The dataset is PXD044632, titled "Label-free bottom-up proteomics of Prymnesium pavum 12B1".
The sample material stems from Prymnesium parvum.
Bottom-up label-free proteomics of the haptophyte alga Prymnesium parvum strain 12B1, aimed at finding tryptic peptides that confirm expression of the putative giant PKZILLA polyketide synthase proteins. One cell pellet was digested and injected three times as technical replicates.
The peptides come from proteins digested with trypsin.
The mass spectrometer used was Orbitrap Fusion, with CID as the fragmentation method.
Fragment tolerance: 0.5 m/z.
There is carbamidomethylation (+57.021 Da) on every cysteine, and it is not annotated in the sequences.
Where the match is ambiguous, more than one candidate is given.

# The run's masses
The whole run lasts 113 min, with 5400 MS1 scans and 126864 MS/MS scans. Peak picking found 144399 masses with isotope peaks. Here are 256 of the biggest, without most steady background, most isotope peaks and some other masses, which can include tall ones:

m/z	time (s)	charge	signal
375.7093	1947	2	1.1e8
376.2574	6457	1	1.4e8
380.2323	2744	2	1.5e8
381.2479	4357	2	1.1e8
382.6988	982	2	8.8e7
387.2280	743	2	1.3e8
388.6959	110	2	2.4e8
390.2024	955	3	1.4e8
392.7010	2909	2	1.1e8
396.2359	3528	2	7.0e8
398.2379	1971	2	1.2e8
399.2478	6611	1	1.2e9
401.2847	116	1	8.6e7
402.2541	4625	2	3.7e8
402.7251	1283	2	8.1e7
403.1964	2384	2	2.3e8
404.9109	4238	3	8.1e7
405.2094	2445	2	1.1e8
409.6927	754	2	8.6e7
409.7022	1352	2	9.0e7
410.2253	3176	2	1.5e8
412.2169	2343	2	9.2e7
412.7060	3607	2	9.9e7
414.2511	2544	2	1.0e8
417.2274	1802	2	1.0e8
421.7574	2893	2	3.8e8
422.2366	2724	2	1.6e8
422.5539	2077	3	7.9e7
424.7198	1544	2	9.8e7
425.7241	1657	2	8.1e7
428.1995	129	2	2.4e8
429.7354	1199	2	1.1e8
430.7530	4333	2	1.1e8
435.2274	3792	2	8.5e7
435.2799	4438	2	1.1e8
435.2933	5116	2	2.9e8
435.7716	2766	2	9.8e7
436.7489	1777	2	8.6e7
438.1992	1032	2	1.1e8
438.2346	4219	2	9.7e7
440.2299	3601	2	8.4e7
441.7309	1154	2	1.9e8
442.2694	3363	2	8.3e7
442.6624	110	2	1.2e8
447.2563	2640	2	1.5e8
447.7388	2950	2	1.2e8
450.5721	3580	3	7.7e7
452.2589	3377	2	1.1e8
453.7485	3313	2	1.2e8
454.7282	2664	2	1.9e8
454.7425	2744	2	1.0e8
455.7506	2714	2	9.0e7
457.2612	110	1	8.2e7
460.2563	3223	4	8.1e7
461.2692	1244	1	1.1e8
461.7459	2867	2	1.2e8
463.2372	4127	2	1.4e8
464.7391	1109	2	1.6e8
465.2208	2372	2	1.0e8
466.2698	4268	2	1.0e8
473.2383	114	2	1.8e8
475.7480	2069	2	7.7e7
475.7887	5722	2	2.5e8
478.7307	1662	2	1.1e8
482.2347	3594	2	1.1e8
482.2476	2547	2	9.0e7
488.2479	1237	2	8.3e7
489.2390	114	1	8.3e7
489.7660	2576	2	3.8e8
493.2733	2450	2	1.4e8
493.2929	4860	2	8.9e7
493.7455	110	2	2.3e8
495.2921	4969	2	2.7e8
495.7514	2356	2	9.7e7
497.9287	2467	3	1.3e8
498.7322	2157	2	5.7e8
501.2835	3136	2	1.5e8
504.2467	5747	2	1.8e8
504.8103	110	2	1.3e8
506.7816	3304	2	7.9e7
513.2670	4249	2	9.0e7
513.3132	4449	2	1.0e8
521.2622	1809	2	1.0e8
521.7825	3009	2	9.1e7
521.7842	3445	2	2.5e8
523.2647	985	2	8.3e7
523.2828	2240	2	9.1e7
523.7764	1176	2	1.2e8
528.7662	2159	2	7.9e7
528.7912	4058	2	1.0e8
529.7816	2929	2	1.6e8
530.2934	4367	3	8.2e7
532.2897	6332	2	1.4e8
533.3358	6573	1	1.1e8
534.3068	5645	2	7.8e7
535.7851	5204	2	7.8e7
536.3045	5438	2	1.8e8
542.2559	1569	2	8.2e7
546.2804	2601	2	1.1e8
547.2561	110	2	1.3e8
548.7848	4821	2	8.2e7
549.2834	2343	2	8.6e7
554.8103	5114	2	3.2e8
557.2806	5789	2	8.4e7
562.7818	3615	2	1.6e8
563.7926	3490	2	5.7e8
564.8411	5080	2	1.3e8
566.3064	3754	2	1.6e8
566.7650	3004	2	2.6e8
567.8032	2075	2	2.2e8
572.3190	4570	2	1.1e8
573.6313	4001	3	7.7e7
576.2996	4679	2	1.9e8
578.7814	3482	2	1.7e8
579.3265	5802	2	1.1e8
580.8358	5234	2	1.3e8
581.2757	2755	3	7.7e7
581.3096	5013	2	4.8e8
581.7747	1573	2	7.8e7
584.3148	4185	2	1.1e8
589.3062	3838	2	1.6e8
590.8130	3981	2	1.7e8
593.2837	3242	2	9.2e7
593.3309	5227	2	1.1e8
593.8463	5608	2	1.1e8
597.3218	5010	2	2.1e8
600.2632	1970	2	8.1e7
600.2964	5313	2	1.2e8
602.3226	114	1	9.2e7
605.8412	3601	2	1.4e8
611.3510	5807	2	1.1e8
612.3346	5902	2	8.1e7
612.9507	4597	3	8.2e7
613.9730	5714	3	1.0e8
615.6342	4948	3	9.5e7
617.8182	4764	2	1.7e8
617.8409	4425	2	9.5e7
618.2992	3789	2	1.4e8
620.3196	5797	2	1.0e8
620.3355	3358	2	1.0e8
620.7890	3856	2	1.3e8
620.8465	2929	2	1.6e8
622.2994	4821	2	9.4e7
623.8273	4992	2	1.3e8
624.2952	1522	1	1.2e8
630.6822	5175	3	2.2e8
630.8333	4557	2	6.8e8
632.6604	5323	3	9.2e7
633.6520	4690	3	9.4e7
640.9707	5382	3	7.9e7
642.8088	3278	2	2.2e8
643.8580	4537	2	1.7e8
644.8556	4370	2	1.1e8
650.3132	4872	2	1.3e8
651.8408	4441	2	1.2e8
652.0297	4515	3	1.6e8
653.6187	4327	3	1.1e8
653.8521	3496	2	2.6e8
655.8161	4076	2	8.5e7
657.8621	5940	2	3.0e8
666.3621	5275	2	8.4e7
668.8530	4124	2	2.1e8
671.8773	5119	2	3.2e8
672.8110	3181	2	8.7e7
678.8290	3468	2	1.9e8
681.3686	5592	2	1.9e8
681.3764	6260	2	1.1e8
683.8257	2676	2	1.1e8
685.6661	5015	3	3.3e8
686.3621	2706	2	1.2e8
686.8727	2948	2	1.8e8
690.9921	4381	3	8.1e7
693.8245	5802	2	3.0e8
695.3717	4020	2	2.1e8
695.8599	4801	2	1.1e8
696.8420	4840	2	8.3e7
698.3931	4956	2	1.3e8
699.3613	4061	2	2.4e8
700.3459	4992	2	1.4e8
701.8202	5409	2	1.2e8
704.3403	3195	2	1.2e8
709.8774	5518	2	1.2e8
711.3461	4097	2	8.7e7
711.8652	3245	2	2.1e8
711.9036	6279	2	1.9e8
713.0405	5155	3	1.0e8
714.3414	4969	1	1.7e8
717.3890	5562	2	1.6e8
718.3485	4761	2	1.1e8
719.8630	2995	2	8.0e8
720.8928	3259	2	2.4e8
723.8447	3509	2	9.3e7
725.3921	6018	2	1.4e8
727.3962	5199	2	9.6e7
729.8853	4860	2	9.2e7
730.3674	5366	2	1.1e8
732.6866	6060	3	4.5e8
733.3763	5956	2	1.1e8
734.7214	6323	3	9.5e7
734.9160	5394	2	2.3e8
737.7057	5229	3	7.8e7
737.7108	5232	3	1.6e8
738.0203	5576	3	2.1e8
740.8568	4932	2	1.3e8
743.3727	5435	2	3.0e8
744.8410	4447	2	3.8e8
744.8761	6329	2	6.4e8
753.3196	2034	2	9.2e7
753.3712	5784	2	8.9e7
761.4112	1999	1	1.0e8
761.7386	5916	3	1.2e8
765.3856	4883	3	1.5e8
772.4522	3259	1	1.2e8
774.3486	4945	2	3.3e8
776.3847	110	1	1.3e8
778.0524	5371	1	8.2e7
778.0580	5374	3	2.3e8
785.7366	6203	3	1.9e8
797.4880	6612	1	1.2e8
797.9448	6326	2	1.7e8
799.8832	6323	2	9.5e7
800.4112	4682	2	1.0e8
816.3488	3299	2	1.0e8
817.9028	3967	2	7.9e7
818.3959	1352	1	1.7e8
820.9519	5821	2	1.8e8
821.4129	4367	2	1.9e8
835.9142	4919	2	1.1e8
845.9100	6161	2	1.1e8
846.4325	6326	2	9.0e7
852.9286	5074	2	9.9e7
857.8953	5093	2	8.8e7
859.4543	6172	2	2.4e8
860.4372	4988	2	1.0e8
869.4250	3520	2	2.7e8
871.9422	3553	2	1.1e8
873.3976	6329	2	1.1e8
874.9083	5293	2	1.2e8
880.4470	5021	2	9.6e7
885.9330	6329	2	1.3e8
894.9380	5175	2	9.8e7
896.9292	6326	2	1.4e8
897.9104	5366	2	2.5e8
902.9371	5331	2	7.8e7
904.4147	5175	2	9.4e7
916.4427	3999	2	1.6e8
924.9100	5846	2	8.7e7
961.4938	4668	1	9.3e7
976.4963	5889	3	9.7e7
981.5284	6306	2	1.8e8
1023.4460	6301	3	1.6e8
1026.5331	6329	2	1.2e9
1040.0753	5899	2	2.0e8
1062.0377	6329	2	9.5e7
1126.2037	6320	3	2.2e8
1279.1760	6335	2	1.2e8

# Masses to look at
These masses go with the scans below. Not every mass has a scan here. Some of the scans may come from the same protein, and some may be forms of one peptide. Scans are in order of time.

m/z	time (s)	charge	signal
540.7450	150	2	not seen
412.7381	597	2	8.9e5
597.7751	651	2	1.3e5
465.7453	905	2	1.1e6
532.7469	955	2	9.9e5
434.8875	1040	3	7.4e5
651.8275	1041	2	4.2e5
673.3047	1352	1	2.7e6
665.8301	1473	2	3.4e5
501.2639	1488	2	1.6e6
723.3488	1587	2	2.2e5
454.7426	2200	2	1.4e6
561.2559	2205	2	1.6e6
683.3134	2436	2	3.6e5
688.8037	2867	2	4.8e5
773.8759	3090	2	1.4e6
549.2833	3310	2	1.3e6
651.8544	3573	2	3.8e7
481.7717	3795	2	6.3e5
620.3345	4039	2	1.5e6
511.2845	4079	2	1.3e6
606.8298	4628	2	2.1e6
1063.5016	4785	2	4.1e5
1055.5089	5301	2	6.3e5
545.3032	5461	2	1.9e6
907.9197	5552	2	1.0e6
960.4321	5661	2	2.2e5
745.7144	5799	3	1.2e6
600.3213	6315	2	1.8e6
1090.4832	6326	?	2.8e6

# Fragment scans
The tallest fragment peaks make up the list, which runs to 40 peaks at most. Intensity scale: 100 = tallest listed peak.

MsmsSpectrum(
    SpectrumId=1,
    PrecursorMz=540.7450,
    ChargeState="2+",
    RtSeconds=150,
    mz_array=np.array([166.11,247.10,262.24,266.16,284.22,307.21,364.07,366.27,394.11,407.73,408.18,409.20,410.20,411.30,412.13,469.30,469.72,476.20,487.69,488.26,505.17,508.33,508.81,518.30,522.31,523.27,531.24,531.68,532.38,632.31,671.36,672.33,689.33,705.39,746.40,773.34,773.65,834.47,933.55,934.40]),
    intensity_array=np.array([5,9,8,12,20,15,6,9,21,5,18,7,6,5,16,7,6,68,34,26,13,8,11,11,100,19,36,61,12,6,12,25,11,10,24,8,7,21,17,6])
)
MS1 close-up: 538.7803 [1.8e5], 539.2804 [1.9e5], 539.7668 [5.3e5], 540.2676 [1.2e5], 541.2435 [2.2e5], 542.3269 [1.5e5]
Peptide matches:
- VM[Oxidation]EAEETQK, probability 95%
Source protein: Methyl-accepting transducer domain-containing protein (AB1Y20_018746, A0AB34JTC4)
Peak annotations: 247.10 b2, 488.26 y4-NH3, 505.17 y4, 531.68 p-H2O(2+), 705.39 y6 or b6, 834.47 y7

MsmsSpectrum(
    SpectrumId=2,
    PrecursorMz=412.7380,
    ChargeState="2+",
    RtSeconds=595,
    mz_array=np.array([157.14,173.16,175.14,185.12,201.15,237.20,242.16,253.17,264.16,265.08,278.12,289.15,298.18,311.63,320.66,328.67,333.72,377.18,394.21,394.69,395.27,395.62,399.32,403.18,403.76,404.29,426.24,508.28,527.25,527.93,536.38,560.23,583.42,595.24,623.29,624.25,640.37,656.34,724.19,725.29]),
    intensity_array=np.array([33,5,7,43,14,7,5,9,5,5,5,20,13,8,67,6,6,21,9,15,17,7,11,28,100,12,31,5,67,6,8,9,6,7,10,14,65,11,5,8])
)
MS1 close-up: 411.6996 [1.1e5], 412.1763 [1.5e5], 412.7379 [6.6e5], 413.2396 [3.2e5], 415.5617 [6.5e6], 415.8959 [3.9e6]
Peptide matches:
- ALLTHNR, probability 99%
Source protein: ER membrane protein complex subunit 7 beta-sandwich domain-containing protein (AB1Y20_021971, A0AB34JFH1)
Peak annotations: 157.14 a2, 175.14 y1, 185.12 b2, 264.16 y4(2+), 289.15 y2, 298.18 b3, 311.63 y5-H2O(2+), 320.66 y5(2+), 377.18 y6(2+), 399.32 b4, 403.76 p-H2O(2+), 426.24 y3, 508.28 a5, 527.25 y4, 536.38 b5, 623.29 y5-NH3, 640.37 y5

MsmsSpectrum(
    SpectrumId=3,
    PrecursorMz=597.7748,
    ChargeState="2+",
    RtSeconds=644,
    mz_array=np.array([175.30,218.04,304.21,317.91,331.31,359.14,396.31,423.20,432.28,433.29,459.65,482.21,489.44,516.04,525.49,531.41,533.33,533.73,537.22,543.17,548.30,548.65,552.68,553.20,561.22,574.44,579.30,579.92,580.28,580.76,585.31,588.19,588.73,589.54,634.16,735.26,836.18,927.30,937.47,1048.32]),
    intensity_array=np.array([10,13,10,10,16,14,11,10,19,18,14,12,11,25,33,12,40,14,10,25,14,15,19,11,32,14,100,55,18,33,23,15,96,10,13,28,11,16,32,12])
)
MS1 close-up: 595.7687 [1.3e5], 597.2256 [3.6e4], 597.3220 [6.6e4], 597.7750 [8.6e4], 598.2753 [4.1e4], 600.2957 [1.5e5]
Peptide matches:
- GAETTTTDAEAK, probability 99%
Source protein: Uncharacterized protein (AB1Y20_022342, A0AB34JIJ3)
Peak annotations: 218.04 y2, 317.91 y6(2+), 331.31 a4, 359.14 b4, 432.28 a5, 533.33 y5, 533.73 y10(2+), 543.17 b6-H2O, 561.22 b6, 588.73 p-H2O(2+), 634.16 y6, 735.26 y7, 836.18 y8, 937.47 y9, 1048.32 b11

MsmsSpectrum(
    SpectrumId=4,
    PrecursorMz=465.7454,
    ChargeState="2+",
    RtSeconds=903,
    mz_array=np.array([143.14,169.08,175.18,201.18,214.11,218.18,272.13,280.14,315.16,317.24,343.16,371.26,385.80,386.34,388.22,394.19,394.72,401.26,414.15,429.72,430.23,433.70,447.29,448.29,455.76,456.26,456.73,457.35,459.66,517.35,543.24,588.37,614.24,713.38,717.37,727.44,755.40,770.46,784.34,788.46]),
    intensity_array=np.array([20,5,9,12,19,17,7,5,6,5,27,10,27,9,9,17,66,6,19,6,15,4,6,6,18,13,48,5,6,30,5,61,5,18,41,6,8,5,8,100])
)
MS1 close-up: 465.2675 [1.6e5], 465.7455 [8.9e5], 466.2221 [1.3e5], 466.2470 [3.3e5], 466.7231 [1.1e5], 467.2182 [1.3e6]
Peptide matches:
- AAAEAEAVAK, probability 99%
Source protein: a variant or close relative of Methyl-accepting transducer domain-containing protein (AB1Y20_018746, A0AB34JTC4)
Peak annotations: 143.14 b2, 201.18 y2-NH3, 214.11 b3, 218.18 y2, 315.16 a4, 317.24 y3, 343.16 b4, 371.26 y4-NH3, 385.80 y8-H2O(2+), 388.22 y4, 394.72 y8(2+), 414.15 b5, 430.23 y9(2+), 456.73 p-H2O(2+), 517.35 y5, 543.24 b6, 588.37 y6, 614.24 b7, 713.38 b8, 717.37 y7, 770.46 y8-H2O, 784.34 b9, 788.46 y8

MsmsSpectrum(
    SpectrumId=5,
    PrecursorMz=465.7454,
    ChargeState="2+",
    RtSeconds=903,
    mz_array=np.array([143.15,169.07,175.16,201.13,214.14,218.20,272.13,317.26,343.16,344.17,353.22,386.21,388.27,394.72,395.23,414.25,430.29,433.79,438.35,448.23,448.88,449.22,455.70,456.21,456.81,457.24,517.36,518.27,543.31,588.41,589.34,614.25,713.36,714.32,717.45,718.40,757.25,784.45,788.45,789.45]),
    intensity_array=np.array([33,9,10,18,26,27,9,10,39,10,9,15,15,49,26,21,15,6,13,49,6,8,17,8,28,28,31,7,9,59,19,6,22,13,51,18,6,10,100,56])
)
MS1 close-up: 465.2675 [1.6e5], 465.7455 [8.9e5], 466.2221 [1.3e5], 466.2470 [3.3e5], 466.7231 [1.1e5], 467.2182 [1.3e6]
Same precursor as scan 4 and at about the same time. Recurring here: scan 4's y3, y4, y5, y6, y7, y8, y8(2+) and y9(2+).
Peptide matches:
- AAAEAEAVAK, probability 99%
Source protein: a variant or close relative of Methyl-accepting transducer domain-containing protein (AB1Y20_018746, A0AB34JTC4)
Peak annotations: 143.15 b2, 201.13 y2-NH3, 214.14 b3, 218.20 y2, 317.26 y3, 343.16 b4, 388.27 y4, 394.72 y8(2+), 414.25 b5, 430.29 y9(2+), 456.81 p-H2O(2+), 517.36 y5, 518.27 y5 iso1, 543.31 b6, 588.41 y6, 589.34 y6 iso1, 614.25 b7, 713.36 b8, 714.32 b8 iso1, 717.45 y7, 718.40 y7 iso1, 784.45 b9, 788.45 y8, 789.45 y8 iso1

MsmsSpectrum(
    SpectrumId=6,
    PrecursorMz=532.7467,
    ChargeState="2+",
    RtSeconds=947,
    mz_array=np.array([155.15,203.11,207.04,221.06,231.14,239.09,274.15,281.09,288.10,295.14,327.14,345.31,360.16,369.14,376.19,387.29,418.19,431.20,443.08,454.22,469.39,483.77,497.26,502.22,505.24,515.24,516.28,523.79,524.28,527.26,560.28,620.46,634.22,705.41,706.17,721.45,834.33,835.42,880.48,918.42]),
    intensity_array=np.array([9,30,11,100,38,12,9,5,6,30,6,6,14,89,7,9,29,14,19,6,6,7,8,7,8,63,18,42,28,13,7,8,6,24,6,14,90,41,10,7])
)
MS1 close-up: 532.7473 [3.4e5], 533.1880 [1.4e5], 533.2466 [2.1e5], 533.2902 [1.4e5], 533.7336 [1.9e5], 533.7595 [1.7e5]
Against scan 1, this peptide measures about 16.00 Da lighter. Recurring here: that scan's y4 and y7. Shifted by that mass: that scan's b2 to 231.14.
Peptide matches:
- VMEAEETQK, probability 99%
Source protein: Methyl-accepting transducer domain-containing protein (AB1Y20_018746, A0AB34JTC4)
Peak annotations: 203.11 a2, 231.14 b2, 360.16 b3, 376.19 y3, 418.19 y7(2+), 431.20 b4, 505.24 y4, 523.79 p-H2O(2+), 560.28 b5, 634.22 y5, 705.41 y6, 834.33 y7, 835.42 y7 iso1, 918.42 b8

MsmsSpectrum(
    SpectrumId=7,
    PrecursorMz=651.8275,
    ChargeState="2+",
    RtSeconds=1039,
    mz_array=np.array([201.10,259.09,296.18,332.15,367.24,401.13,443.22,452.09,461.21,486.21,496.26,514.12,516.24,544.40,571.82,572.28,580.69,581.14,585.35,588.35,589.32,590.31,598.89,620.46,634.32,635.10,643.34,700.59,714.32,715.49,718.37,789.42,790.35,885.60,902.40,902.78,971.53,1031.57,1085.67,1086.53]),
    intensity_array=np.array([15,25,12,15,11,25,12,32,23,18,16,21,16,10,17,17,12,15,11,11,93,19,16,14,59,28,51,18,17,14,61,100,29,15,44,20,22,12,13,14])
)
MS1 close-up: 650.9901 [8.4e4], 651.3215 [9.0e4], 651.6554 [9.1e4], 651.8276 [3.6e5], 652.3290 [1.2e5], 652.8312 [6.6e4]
Peptide matches:
- AAEELAEKENAK, probability 99%
Source protein: a variant or close relative of Methyl-accepting transducer domain-containing protein (AB1Y20_018746, A0AB34JTC4)
Peak annotations: 201.10 y2-NH3, 332.15 y3, 401.13 b4, 443.22 y4-H2O, 452.09 y8(2+), 461.21 y4, 486.21 a5, 496.26 b5-H2O, 514.12 b5, 516.24 y9(2+), 572.28 y5-NH3, 580.69 y10(2+), 585.35 b6, 589.32 y5, 590.31 y5 iso1, 714.32 b7, 718.37 y6, 789.42 y7, 790.35 y7 iso1, 902.40 y8, 971.53 b9, 1031.57 y9

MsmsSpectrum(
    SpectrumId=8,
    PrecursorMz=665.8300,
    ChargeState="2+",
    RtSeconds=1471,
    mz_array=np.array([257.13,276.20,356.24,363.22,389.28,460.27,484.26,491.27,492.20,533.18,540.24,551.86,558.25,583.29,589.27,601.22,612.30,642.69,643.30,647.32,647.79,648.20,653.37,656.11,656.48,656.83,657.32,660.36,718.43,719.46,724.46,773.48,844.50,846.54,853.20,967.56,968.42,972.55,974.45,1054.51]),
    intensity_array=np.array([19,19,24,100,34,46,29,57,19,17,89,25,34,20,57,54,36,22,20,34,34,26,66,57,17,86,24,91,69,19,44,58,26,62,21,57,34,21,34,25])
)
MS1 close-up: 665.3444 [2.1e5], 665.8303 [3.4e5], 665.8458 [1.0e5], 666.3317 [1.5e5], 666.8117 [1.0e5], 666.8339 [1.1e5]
Peptide matches:
- ETQQALAEANQK, probability 99%
Source protein: Methyl-accepting transducer domain-containing protein (AB1Y20_018746, A0AB34JTC4)
Peak annotations: 257.13 y2-H2O, 389.28 y3, 460.27 y4, 540.24 b5-H2O, 558.25 b5, 589.27 y5, 643.30 y6-NH3, 653.37 b6-H2O, 656.83 p-H2O(2+), 660.36 y6, 773.48 y7, 844.50 y8, 972.55 y9

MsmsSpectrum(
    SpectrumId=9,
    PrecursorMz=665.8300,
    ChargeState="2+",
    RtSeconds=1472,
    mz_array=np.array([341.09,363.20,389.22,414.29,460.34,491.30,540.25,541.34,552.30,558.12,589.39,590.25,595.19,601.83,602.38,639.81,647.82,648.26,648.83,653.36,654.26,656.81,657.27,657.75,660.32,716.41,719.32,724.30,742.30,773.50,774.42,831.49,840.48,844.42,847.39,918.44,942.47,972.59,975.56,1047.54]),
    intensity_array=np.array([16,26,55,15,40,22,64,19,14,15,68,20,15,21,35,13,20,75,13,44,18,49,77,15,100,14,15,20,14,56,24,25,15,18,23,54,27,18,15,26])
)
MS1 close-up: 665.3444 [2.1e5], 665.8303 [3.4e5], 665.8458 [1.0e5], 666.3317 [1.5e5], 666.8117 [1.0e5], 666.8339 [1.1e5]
Same precursor as scan 8 and at about the same time. The peaks in common include that scan's y3, y4, y5, y6, y7, y8 and y9.
Peptide matches:
- ETQQALAEANQK, probability 99%
Source protein: Methyl-accepting transducer domain-containing protein (AB1Y20_018746, A0AB34JTC4)
Peak annotations: 341.09 b3-H2O, 389.22 y3, 460.34 y4, 540.25 b5-H2O, 589.39 y5, 590.25 y5 iso1, 653.36 b6-H2O, 654.26 b6-H2O iso1, 657.27 p-H2O(2+), 660.32 y6, 724.30 b7-H2O, 742.30 b7, 773.50 y7, 774.42 y7 iso1, 844.42 y8, 942.47 b9, 972.59 y9

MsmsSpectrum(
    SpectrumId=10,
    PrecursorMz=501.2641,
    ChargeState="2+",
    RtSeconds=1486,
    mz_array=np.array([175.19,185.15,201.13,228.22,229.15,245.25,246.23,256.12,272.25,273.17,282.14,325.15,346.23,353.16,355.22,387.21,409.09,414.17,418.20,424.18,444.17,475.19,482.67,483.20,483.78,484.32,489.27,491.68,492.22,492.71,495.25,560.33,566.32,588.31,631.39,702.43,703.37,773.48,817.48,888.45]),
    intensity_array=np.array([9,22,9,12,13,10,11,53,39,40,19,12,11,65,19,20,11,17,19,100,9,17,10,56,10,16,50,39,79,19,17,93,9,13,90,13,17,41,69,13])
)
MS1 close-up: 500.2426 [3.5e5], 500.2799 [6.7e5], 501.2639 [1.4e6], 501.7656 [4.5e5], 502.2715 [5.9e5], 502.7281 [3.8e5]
Peptide matches:
- EVAAAAAEAAK, probability 99%
Source protein: Methyl-accepting transducer domain-containing protein (AB1Y20_018746, A0AB34JTC4)
Peak annotations: 201.13 a2 or y2-NH3, 229.15 b2, 245.25 y5(2+), 272.25 a3, 282.14 b3-H2O, 353.16 b4-H2O, 387.21 y9(2+), 418.20 y4, 489.27 y5, 492.22 p-H2O(2+), 495.25 b6-H2O, 560.33 y6, 566.32 b7-H2O, 631.39 y7, 702.43 y8, 773.48 y9

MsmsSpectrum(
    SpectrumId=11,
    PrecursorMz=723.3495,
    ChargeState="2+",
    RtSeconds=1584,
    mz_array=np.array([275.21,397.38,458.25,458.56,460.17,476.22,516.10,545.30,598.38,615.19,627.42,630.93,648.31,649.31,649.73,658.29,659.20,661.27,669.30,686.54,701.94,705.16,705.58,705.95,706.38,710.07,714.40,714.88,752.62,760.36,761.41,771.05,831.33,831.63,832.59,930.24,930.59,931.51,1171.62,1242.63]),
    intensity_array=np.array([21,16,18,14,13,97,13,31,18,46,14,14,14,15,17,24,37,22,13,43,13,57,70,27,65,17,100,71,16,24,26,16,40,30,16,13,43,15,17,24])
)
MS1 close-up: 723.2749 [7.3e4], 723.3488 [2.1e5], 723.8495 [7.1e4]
Peptide matches:
- NASNEVATNGAAAAGK, probability 99%
Source protein: Membrane magnesium transporter (AB1Y20_019874, A0AB34JVE2)
Peak annotations: 275.21 y3, 516.10 b5, 545.30 y7, 598.38 b6-NH3, 615.19 b6, 630.93 y14(2+), 658.29 a7, 659.20 y8, 669.30 b7-NH3, 686.54 b7, 714.40 p-H2O(2+), 760.36 y9, 831.33 y10, 930.59 y11, 931.51 y11 iso1, 1171.62 b13, 1242.63 b14

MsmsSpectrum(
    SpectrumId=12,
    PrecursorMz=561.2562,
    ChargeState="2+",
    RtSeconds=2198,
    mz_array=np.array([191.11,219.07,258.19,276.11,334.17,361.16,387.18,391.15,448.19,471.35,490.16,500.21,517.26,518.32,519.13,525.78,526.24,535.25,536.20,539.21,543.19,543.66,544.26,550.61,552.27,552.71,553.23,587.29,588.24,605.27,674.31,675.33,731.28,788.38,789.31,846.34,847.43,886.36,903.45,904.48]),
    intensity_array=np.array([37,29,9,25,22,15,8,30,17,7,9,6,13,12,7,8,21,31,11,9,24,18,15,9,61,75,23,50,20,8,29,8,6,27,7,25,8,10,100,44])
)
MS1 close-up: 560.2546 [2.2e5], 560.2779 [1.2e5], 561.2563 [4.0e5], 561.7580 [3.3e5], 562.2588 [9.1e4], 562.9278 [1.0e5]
Peptide matches:
- AFDNSPVDEK, probability 99%
Source protein: Methyl-accepting transducer domain-containing protein (AB1Y20_018746, A0AB34JTC4)
Peak annotations: 191.11 a2, 219.07 b2, 258.19 y2-H2O, 276.11 y2, 334.17 b3, 391.15 y3, 448.19 b4, 490.16 y4, 526.24 y9(2+), 535.25 b5, 536.20 b5 iso1, 552.71 p-H2O(2+), 587.29 y5, 588.24 y5 iso1, 674.31 y6, 675.33 y6 iso1, 731.28 b7, 788.38 y7, 789.31 y7 iso1, 846.34 b8, 847.43 b8 iso1, 886.36 y8-NH3, 903.45 y8, 904.48 y8 iso1

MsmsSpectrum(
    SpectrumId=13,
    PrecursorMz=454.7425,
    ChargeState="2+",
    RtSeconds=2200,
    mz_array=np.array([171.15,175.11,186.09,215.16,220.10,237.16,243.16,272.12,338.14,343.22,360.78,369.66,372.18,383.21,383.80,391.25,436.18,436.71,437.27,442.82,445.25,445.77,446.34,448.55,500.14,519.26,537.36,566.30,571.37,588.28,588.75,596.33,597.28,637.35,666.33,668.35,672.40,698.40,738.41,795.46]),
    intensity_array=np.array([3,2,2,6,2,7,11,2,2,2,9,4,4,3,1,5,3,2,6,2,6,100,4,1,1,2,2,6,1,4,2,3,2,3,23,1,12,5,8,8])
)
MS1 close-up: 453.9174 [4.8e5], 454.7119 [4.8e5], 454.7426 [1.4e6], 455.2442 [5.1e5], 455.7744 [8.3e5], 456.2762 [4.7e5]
Peptide matches:
- IGTAEVYR, probability 99%
Source protein: Acetoacetate--CoA ligase (AB1Y20_007478, A0AB34IV47)
Peak annotations: 171.15 b2, 175.11 y1, 272.12 b3, 343.22 b4, 360.78 y6-H2O(2+), 369.66 y6(2+), 437.27 y3, 445.77 p-H2O(2+), 566.30 y4, 571.37 b6, 637.35 y5, 738.41 y6, 795.46 y7

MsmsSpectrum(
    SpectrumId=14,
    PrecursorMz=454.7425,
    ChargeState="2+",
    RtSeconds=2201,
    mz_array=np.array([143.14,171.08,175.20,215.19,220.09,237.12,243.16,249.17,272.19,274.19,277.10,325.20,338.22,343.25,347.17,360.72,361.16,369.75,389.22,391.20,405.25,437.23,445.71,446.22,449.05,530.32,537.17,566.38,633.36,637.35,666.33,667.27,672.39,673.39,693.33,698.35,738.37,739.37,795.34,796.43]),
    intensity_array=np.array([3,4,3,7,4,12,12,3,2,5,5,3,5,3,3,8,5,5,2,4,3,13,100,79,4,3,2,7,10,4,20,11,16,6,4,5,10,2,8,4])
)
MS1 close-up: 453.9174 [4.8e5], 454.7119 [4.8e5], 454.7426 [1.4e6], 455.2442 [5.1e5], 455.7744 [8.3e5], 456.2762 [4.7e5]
The same precursor as scan 13 and at about the same time. The peaks in common include scan 13's b4, y1, y3, y4, y5, y6, y6(2+) and y7.
Peptide matches:
- IGTAEVYR, probability 99%
Source protein: Acetoacetate--CoA ligase (AB1Y20_007478, A0AB34IV47)
Peak annotations: 143.14 a2, 171.08 b2, 175.20 y1, 272.19 b3, 325.20 b4-H2O, 338.22 y2, 343.25 b4, 369.75 y6(2+), 437.23 y3, 445.71 p-H2O(2+), 566.38 y4, 637.35 y5, 738.37 y6, 739.37 y6 iso1, 795.34 y7, 796.43 y7 iso1

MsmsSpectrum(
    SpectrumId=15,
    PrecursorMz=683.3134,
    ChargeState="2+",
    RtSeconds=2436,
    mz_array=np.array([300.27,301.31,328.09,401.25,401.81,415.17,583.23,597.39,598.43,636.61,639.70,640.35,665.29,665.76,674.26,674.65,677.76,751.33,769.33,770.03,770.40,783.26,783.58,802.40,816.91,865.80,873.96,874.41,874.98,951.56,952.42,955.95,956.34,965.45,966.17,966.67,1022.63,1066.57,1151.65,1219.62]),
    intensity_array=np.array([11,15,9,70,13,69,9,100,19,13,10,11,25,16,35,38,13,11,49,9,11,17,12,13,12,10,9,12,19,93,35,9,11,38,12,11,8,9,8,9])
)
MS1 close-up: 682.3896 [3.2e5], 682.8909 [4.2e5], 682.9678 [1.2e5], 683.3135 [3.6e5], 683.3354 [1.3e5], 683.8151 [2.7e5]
Peptide matches:
- SPDDPAGEPVPER, probability 99%
Source protein: ethanolamine-phosphate cytidylyltransferase (AB1Y20_003253, A0AB34JB23)
Peak annotations: 300.27 b3, 401.25 y3, 415.17 b4, 583.23 b6, 597.39 y5, 598.43 y5 iso1, 640.35 b7, 674.65 p-H2O(2+), 751.33 b8-H2O, 769.33 b8, 951.56 y9, 952.42 y9 iso1, 965.45 b10, 1066.57 y10

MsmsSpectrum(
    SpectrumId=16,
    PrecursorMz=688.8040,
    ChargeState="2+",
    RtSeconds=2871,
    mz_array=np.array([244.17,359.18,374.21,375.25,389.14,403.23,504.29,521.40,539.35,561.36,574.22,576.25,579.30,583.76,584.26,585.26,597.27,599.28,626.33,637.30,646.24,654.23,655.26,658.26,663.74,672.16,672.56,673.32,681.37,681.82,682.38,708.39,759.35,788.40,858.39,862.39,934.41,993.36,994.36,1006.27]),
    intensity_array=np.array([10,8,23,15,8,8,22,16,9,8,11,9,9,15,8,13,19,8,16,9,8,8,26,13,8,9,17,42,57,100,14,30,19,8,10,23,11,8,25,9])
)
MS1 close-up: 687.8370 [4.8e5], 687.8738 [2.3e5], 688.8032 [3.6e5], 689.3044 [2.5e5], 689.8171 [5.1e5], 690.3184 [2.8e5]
Peptide matches: unassigned

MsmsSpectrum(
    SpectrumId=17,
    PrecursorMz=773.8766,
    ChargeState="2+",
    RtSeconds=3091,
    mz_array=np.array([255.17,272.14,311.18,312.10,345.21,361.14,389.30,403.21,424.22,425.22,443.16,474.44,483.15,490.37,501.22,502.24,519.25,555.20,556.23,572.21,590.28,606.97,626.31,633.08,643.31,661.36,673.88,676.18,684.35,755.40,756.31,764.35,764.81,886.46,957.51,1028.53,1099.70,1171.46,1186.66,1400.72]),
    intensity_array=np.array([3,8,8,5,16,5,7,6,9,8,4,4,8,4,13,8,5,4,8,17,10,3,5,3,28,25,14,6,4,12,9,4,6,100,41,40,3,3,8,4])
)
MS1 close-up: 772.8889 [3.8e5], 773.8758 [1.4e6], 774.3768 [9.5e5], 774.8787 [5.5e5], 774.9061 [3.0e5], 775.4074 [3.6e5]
Peptide matches:
- SICSAAAPLDANTQK, probability 99%
Source protein: 4-coumarate--CoA ligase (AB1Y20_004542, A0AB34IYT1)
Peak annotations: 361.14 b3, 490.37 y4, 501.22 b5-H2O, 519.25 b5, 572.21 b6-H2O, 590.28 b6, 643.31 b7-H2O, 661.36 b7, 673.88 y13(2+), 764.81 p-H2O(2+), 886.46 y8, 957.51 y9, 1028.53 y10, 1099.70 y11, 1171.46 b12, 1186.66 y12, 1400.72 b14

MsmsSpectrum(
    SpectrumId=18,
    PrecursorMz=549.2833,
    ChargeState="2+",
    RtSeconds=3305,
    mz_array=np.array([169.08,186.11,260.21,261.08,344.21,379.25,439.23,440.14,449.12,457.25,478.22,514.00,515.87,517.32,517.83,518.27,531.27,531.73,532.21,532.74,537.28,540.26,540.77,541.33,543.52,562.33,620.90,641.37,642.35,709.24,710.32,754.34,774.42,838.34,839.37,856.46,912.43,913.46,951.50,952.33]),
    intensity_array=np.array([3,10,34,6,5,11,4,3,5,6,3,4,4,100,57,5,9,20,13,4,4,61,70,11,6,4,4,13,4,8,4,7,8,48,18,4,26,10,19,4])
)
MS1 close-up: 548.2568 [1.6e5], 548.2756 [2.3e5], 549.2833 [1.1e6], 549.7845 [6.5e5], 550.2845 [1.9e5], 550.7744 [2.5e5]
Peptide matches:
- GQGTLYVTMK, probability 99%
Source protein: Signal recognition particle 14 kDa protein (AB1Y20_023549, A0AB34JHE1)
Peak annotations: 169.08 b2-NH3, 186.11 b2, 260.21 y2-H2O, 344.21 b4, 379.25 y3, 439.23 b5-H2O, 457.25 b5, 478.22 y4, 540.77 p-H2O(2+), 641.37 y5, 642.35 y5 iso1, 754.34 y6, 912.43 y8, 913.46 y8 iso1, 951.50 b9, 952.33 b9 iso1

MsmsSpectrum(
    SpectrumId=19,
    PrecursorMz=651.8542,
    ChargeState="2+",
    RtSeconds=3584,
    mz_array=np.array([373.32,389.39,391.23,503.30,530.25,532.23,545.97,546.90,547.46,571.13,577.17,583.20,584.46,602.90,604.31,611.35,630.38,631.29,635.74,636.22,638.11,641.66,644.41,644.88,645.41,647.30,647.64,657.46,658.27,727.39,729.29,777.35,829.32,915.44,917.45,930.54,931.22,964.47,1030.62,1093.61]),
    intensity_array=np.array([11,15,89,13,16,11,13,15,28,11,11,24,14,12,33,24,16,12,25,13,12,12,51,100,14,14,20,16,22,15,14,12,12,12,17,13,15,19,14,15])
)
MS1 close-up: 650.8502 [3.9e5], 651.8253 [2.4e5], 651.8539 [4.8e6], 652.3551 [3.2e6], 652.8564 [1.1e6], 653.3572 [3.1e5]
Peptide matches: unidentified

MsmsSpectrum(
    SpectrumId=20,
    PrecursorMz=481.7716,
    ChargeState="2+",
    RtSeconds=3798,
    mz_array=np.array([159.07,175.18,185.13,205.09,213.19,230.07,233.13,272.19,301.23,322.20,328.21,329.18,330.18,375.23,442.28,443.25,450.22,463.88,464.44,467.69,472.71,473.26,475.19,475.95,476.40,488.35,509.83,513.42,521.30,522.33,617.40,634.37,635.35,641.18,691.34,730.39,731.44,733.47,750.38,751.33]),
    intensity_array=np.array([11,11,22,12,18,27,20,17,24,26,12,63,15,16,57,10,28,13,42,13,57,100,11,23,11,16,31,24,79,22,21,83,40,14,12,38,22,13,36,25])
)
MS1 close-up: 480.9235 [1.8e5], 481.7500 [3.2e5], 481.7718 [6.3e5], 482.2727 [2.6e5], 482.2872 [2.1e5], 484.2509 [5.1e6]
Peptide matches:
- SAAVLAQFR, probability 99%
Source protein: methylcrotonoyl-CoA carboxylase (AB1Y20_011633, A0AB34IHL8)
Peak annotations: 159.07 b2, 175.18 y1, 230.07 b3, 301.23 a4, 322.20 y2, 329.18 b4, 442.28 b5, 443.25 b5 iso1, 450.22 y3, 473.26 p-H2O(2+), 513.42 b6, 521.30 y4, 522.33 y4 iso1, 634.37 y5, 635.35 y5 iso1, 733.47 y6

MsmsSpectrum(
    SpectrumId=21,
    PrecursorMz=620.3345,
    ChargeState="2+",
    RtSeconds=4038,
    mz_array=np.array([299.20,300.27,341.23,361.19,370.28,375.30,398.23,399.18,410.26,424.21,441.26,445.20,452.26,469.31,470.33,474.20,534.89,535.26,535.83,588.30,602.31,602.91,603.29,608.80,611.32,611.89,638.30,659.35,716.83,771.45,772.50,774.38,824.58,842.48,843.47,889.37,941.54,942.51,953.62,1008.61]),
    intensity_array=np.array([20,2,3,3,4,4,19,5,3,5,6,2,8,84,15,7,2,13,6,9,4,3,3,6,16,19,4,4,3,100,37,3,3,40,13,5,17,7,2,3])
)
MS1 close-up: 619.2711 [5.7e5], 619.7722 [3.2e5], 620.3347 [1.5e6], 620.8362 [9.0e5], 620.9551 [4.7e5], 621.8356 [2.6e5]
Peptide matches:
- GLQVAPAELEGR, probability 99%
Source protein: 4-coumarate--CoA ligase (AB1Y20_004542, A0AB34IYT1)
Peak annotations: 299.20 b3, 361.19 y3, 370.28 a4, 398.23 b4, 399.18 b4 iso1, 441.26 a5, 452.26 b5-NH3, 469.31 b5, 470.33 b5 iso1, 474.20 y4, 535.26 y10(2+), 603.29 y5, 611.32 p-H2O(2+), 771.45 y7, 772.50 y7 iso1, 842.48 y8, 843.47 y8 iso1, 941.54 y9, 942.51 y9 iso1, 1008.61 b10

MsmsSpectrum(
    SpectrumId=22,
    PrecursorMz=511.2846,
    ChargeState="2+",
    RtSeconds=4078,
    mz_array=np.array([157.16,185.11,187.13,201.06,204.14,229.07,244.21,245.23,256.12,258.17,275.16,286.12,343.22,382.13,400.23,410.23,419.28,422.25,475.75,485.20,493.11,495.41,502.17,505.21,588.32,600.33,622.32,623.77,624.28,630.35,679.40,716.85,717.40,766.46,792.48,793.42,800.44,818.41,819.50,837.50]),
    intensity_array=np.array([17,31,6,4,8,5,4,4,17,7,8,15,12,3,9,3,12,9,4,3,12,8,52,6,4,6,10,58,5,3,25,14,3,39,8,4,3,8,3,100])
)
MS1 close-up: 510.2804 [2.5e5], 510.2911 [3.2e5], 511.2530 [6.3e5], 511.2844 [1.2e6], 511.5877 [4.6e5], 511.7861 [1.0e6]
Peptide matches:
- ALASGLSFAGK, probability 99%
Source protein: Methyl-accepting transducer domain-containing protein (AB1Y20_018746, A0AB34JTC4)
Peak annotations: 157.16 a2, 185.11 b2, 187.13 y2-NH3, 204.14 y2, 256.12 b3, 258.17 y3-NH3, 275.16 y3, 343.22 b4, 382.13 b5-H2O, 400.23 b5, 419.28 y9(2+), 422.25 y4, 475.75 y10(2+), 495.41 b6-H2O, 502.17 p-H2O(2+), 600.33 b7, 622.32 y6, 679.40 y7, 766.46 y8, 800.44 b9-H2O, 818.41 b9, 837.50 y9

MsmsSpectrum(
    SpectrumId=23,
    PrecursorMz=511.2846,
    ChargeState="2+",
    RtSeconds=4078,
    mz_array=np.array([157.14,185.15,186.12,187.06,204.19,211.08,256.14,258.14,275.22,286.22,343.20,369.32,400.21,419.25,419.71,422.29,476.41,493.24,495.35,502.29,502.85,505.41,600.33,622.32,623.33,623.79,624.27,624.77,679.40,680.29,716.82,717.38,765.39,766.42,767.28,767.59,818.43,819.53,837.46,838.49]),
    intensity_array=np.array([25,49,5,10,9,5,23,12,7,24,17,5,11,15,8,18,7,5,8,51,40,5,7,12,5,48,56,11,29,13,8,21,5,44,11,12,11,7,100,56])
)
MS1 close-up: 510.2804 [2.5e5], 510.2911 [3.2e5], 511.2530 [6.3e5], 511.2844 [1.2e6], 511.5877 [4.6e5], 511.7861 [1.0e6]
The same precursor as scan 22 and at about the same time. Recurring here: scan 22's y2, y3, y4, y6, y7, y8, y9 and y9(2+).
Peptide matches:
- ALASGLSFAGK, probability 99%
Source protein: Methyl-accepting transducer domain-containing protein (AB1Y20_018746, A0AB34JTC4)
Peak annotations: 157.14 a2, 185.15 b2, 187.06 y2-NH3, 204.19 y2, 256.14 b3, 258.14 y3-NH3, 275.22 y3, 343.20 b4, 400.21 b5, 419.25 y9(2+), 422.29 y4, 495.35 b6-H2O, 502.29 p-H2O(2+), 600.33 b7, 622.32 y6, 623.33 y6 iso1, 679.40 y7, 680.29 y7 iso1, 766.42 y8, 767.28 y8 iso1, 818.43 b9, 837.46 y9, 838.49 y9 iso1

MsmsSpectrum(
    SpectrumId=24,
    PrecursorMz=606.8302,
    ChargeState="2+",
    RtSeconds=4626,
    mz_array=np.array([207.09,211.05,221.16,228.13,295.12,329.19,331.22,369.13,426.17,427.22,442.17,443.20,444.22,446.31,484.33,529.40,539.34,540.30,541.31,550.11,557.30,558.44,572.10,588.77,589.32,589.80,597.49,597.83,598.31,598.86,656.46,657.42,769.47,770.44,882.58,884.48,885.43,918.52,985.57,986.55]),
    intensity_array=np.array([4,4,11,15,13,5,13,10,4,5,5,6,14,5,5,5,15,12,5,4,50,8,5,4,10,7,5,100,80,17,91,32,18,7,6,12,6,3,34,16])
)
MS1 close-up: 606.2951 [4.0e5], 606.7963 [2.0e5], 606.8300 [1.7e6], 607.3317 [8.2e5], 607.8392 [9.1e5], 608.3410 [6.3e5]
Peptide matches:
- LNTDLPLDGVR, probability 99%
Source protein: ER membrane protein complex subunit 7 beta-sandwich domain-containing protein (AB1Y20_021971, A0AB34JFH1)
Peak annotations: 211.05 b2-NH3, 228.13 b2, 329.19 b3, 331.22 y3, 426.17 b4-H2O, 427.22 b4-NH3, 444.22 b4, 446.31 y4, 484.33 y9-H2O(2+), 529.40 a5, 539.34 b5-H2O, 557.30 b5, 558.44 b5 iso1, 597.83 p-H2O(2+), 656.46 y6, 657.42 y6 iso1, 769.47 y7, 770.44 y7 iso1, 882.58 b8, 884.48 y8, 885.43 y8 iso1, 985.57 y9, 986.55 y9 iso1

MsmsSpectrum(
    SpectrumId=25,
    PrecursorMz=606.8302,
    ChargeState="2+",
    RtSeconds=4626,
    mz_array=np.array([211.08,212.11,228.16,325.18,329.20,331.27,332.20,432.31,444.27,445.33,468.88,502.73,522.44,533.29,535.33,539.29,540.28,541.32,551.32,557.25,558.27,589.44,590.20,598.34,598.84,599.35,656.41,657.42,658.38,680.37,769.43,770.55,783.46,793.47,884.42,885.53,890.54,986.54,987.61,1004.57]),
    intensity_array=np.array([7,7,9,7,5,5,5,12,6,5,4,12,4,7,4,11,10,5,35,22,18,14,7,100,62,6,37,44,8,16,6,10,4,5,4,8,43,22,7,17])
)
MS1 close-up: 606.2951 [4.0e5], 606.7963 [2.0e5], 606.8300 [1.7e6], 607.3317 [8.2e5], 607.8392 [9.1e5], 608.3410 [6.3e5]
Same precursor as scan 24 and at about the same time. The peaks in common include scan 24's b2, b3, b4, b5, y3, y6, y7 and y8.
Peptide matches:
- LNTDLPLDGVR, probability 99%
Source protein: ER membrane protein complex subunit 7 beta-sandwich domain-containing protein (AB1Y20_021971, A0AB34JFH1)
Peak annotations: 211.08 b2-NH3, 228.16 b2, 329.20 b3, 331.27 y3, 444.27 b4, 539.29 b5-H2O, 557.25 b5, 656.41 y6, 769.43 y7, 884.42 y8

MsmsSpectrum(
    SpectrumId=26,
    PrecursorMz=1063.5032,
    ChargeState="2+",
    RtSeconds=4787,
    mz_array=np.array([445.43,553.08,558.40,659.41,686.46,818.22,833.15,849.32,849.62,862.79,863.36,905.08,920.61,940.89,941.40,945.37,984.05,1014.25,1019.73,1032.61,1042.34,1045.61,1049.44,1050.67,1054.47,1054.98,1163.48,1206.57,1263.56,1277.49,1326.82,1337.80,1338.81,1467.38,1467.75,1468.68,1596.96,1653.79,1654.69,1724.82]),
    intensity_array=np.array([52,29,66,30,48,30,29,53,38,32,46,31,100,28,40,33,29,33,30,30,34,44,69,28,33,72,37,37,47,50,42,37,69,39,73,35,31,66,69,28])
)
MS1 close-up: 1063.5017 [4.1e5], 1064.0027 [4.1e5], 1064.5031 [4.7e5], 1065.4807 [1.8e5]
Peptide matches:
- NSAEAGEGM[Oxidation]TLEAYQLQAVK, probability 99%
Source protein: ATPase family AAA domain-containing protein (AB1Y20_008899, A0AB34K0K4)
Peak annotations: 445.43 y4, 558.40 y5, 659.41 b7, 686.46 y6, 849.32 y7, 863.36 b9, 920.61 y8, 1049.44 y9, 1054.47 p-H2O(2+), 1206.57 b12, 1263.56 y11, 1277.49 b13, 1467.75 y13, 1468.68 y13 iso1, 1596.96 y14, 1653.79 y15, 1654.69 y15 iso1, 1724.82 y16

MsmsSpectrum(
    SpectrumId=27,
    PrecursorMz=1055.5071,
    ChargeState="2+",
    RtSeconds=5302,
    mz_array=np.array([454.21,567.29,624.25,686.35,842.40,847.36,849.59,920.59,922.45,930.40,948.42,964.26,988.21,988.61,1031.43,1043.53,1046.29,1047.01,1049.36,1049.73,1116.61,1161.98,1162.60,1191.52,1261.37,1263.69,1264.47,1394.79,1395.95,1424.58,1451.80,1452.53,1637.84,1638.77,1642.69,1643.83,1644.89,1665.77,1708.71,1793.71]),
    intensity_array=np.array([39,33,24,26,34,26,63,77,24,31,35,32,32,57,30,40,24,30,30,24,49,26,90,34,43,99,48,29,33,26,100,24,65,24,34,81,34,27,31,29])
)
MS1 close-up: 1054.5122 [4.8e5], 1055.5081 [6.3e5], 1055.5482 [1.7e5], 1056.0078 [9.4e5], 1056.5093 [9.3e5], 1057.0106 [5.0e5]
Relative to scan 26, the neutral mass is about 15.99 Da lighter. The peaks in common include scan 26's y6, y7, y8, y9 and y11. Shifted by that mass: scan 26's b9 to 847.36, b13 to 1261.37, y13 to 1451.80, y15 to 1637.84, y16 to 1708.71.
Peptide matches:
- NSAEAGEGMTLEAYQLQAVK, probability 99%
Source protein: ATPase family AAA domain-containing protein (AB1Y20_008899, A0AB34K0K4)
Peak annotations: 686.35 y6, 847.36 b9, 849.59 y7, 920.59 y8, 930.40 b10-H2O, 948.42 b10, 1031.43 y9-H2O, 1043.53 b11-H2O, 1046.29 p-H2O(2+), 1049.36 y9, 1162.60 y10, 1261.37 b13, 1263.69 y11, 1394.79 y12, 1424.58 b14, 1451.80 y13, 1637.84 y15, 1638.77 y15 iso1, 1665.77 b16, 1708.71 y16, 1793.71 b17

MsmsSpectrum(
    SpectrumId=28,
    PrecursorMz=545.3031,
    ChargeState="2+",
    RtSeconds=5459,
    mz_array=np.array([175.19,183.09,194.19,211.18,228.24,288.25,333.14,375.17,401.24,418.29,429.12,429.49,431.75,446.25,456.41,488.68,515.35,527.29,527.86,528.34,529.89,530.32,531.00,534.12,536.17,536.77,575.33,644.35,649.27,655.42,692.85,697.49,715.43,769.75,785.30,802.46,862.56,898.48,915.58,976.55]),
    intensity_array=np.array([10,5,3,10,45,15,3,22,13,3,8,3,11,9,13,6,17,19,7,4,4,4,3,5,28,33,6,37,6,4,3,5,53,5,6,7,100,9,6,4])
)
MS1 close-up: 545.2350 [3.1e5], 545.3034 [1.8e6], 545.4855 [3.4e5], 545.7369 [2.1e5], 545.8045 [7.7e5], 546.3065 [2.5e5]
Peptide matches:
- LNFAENLLR, probability 99%
Source protein: Acetoacetate--CoA ligase (AB1Y20_007478, A0AB34IV47)
Peak annotations: 175.19 y1, 211.18 b2-NH3, 228.24 b2, 288.25 y2, 375.17 b3, 401.24 y3, 418.29 a4, 431.75 y7(2+), 446.25 b4, 515.35 y4, 536.77 p-H2O(2+), 575.33 b5, 644.35 y5, 697.49 y6-H2O, 715.43 y6, 802.46 b7, 862.56 y7, 898.48 b8-NH3, 915.58 b8, 976.55 y8

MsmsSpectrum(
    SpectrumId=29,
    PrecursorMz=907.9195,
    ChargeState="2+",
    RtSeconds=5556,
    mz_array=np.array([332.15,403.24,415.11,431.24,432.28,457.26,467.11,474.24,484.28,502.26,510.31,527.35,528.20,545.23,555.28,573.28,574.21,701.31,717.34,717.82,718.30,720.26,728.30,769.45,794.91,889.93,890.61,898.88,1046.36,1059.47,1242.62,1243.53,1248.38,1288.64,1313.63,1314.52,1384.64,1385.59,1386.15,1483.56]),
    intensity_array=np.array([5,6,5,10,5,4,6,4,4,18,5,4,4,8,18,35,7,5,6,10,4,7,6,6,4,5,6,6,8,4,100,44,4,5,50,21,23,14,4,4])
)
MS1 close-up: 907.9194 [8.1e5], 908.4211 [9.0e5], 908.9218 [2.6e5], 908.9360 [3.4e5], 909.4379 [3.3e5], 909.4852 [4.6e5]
Peptide matches:
- SPFVAAPVCFYGDDAAK, probability 90%
Source protein: Acetoacetate--CoA ligase (AB1Y20_007478, A0AB34IV47)
Peak annotations: 332.15 b3, 403.24 a4, 431.24 b4, 474.24 a5, 484.28 b5-H2O, 502.26 b5, 545.23 a6, 555.28 b6-H2O, 573.28 b6, 574.21 b6 iso1, 769.45 b8, 898.88 p-H2O(2+), 1046.36 y9, 1059.47 b10-NH3, 1242.62 y11, 1243.53 y11 iso1, 1313.63 y12, 1314.52 y12 iso1, 1384.64 y13, 1385.59 y13 iso1, 1483.56 y14

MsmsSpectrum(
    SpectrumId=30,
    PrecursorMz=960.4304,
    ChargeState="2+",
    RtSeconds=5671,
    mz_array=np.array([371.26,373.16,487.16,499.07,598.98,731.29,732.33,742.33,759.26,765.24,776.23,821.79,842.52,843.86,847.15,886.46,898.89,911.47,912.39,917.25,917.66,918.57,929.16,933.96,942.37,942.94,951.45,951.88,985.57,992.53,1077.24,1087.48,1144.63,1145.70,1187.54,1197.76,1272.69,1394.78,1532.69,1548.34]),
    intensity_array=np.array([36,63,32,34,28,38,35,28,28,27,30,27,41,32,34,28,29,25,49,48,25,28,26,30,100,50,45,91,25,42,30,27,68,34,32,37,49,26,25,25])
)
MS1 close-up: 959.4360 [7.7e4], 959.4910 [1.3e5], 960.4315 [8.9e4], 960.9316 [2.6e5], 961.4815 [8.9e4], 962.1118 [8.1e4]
Peptide matches:
- EMQQMQGGIADMLNPEK, probability 90%
Source protein: ER membrane protein complex subunit 7 beta-sandwich domain-containing protein (AB1Y20_021971, A0AB34JFH1)
Peak annotations: 373.16 y3, 487.16 y4, 499.07 b4-H2O, 731.29 y6, 759.26 b6-NH3, 776.23 b6, 821.79 y15-H2O(2+) or y15-NH3(2+), 917.25 y8, 951.45 p-H2O(2+), 1087.48 y10, 1144.63 y11, 1145.70 y11 iso1, 1272.69 y12

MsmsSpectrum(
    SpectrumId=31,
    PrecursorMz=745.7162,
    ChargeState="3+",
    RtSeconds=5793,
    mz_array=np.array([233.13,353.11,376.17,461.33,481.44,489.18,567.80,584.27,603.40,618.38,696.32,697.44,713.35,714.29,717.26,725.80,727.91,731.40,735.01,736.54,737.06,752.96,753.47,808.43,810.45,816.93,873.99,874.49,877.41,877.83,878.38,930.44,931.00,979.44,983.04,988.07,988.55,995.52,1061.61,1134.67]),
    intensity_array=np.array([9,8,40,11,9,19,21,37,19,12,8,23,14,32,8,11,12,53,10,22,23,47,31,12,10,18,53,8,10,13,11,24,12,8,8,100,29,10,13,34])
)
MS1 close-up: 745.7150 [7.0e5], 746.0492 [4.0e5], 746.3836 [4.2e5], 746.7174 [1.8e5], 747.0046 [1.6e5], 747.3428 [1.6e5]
Peptide matches:
- IFDLNQPDSAPNILLGHGEGK, probability 99%
Source protein: Serine-threonine kinase receptor-associated protein (AB1Y20_019394, A0AB34JUW2)
Peak annotations: 233.13 a2, 376.17 b3, 461.33 a4, 489.18 b4, 567.80 y11(2+), 584.27 y6, 603.40 b5 or y12(2+), 697.44 y7, 713.35 b6-H2O or b13(2+), 714.29 b6-NH3, 731.40 b6, 752.96 y15(2+), 810.45 y8, 816.93 y16(2+), 873.99 y17(2+), 930.44 y18(2+), 988.07 y19(2+), 1061.61 y20(2+), 1134.67 y11

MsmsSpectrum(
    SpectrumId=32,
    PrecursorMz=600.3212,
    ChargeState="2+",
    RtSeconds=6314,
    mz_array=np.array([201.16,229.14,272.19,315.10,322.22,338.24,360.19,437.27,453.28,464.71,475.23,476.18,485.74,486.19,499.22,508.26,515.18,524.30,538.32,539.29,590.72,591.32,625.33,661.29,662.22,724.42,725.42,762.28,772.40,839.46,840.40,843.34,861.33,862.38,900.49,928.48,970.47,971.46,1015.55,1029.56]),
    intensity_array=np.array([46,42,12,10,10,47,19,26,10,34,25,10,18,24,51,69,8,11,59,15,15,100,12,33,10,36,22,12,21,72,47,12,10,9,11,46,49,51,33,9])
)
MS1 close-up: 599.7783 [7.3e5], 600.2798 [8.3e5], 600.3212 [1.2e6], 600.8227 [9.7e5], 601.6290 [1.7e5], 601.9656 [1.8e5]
Peptide matches:
- LASPWDLIER, probability 60%
- something unlisted, probability 40%
Source protein: Acetoacetate--CoA ligase (AB1Y20_007478, A0AB34IV47), if the peptide is right
Peak annotations: 272.19 b3, 464.71 y7(2+), 508.26 y8(2+), 591.32 p-H2O(2+), 928.48 y7, 1015.55 y8

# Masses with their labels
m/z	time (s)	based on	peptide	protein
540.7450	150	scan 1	VM[Oxidation]EAEETQK	Methyl-accepting transducer domain-containing protein (A0AB34JTC4)
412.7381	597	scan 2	ALLTHNR	ER membrane protein complex subunit 7 beta-sandwich domain-containing protein (A0AB34JFH1)
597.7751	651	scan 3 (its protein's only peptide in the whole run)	GAETTTTDAEAK	Uncharacterized protein (A0AB34JIJ3) (rests on one peptide)
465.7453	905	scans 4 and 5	AAAEAEAVAK	a variant or close relative of Methyl-accepting transducer domain-containing protein (A0AB34JTC4)
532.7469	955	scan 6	VMEAEETQK	Methyl-accepting transducer domain-containing protein (A0AB34JTC4)
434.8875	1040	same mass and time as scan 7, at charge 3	AAEELAEKENAK	a variant or close relative of Methyl-accepting transducer domain-containing protein (A0AB34JTC4)
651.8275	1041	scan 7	AAEELAEKENAK	a variant or close relative of Methyl-accepting transducer domain-containing protein (A0AB34JTC4)
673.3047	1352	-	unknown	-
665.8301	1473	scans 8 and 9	ETQQALAEANQK	Methyl-accepting transducer domain-containing protein (A0AB34JTC4)
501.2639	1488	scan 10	EVAAAAAEAAK	Methyl-accepting transducer domain-containing protein (A0AB34JTC4)
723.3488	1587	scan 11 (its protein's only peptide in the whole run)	NASNEVATNGAAAAGK	Membrane magnesium transporter (A0AB34JVE2) (rests on one peptide)
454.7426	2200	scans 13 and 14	IGTAEVYR	Acetoacetate--CoA ligase (A0AB34IV47)
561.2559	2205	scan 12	AFDNSPVDEK	Methyl-accepting transducer domain-containing protein (A0AB34JTC4)
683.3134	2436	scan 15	SPDDPAGEPVPER	ethanolamine-phosphate cytidylyltransferase (A0AB34JB23)
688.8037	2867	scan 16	unknown	-
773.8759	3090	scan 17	SICSAAAPLDANTQK	4-coumarate--CoA ligase (A0AB34IYT1)
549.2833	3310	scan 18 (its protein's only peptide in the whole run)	GQGTLYVTMK	Signal recognition particle 14 kDa protein (A0AB34JHE1) (rests on one peptide)
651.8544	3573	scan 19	unknown	-
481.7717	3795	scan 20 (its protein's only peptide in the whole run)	SAAVLAQFR	methylcrotonoyl-CoA carboxylase (A0AB34IHL8) (rests on one peptide)
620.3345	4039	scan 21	GLQVAPAELEGR	4-coumarate--CoA ligase (A0AB34IYT1)
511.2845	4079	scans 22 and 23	ALASGLSFAGK	Methyl-accepting transducer domain-containing protein (A0AB34JTC4)
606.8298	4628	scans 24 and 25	LNTDLPLDGVR	ER membrane protein complex subunit 7 beta-sandwich domain-containing protein (A0AB34JFH1)
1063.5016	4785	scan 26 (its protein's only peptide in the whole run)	NSAEAGEGM[Oxidation]TLEAYQLQAVK	ATPase family AAA domain-containing protein (A0AB34K0K4) (rests on one peptide)
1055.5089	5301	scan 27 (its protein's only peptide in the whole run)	NSAEAGEGMTLEAYQLQAVK	ATPase family AAA domain-containing protein (A0AB34K0K4) (rests on one peptide)
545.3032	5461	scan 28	LNFAENLLR	Acetoacetate--CoA ligase (A0AB34IV47)
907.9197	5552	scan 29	SPFVAAPVCFYGDDAAK	Acetoacetate--CoA ligase (A0AB34IV47)
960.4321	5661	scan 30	EMQQMQGGIADMLNPEK	ER membrane protein complex subunit 7 beta-sandwich domain-containing protein (A0AB34JFH1)
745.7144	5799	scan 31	IFDLNQPDSAPNILLGHGEGK	Serine-threonine kinase receptor-associated protein (A0AB34JUW2)
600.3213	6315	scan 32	LASPWDLIER (uncertain)	Acetoacetate--CoA ligase (A0AB34IV47), if the peptide is right
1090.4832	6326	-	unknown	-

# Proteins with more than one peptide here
- Scans 1, 4, 5, 6, 7, 8, 9, 10, 12, 22 and 23: 7 peptides of Methyl-accepting transducer domain-containing protein (AB1Y20_018746, A0AB34JTC4) or of its close relatives.
- Scans 2, 24, 25 and 30: 3 peptides of ER membrane protein complex subunit 7 beta-sandwich domain-containing protein (AB1Y20_021971, A0AB34JFH1). These scans cover residues 31-41, 97-103 and 166-182 of its 200 residues.
- Scans 13, 14, 28 and 29: 3 peptides of Acetoacetate--CoA ligase (AB1Y20_007478, A0AB34IV47). These scans cover residues 127-135, 519-535 and 585-592 of its 709 residues. Scan 32 may belong here too.
- Scans 17 and 21: 2 peptides of 4-coumarate--CoA ligase (AB1Y20_004542, A0AB34IYT1). These scans cover residues 322-336 and 456-467 of its 545 residues.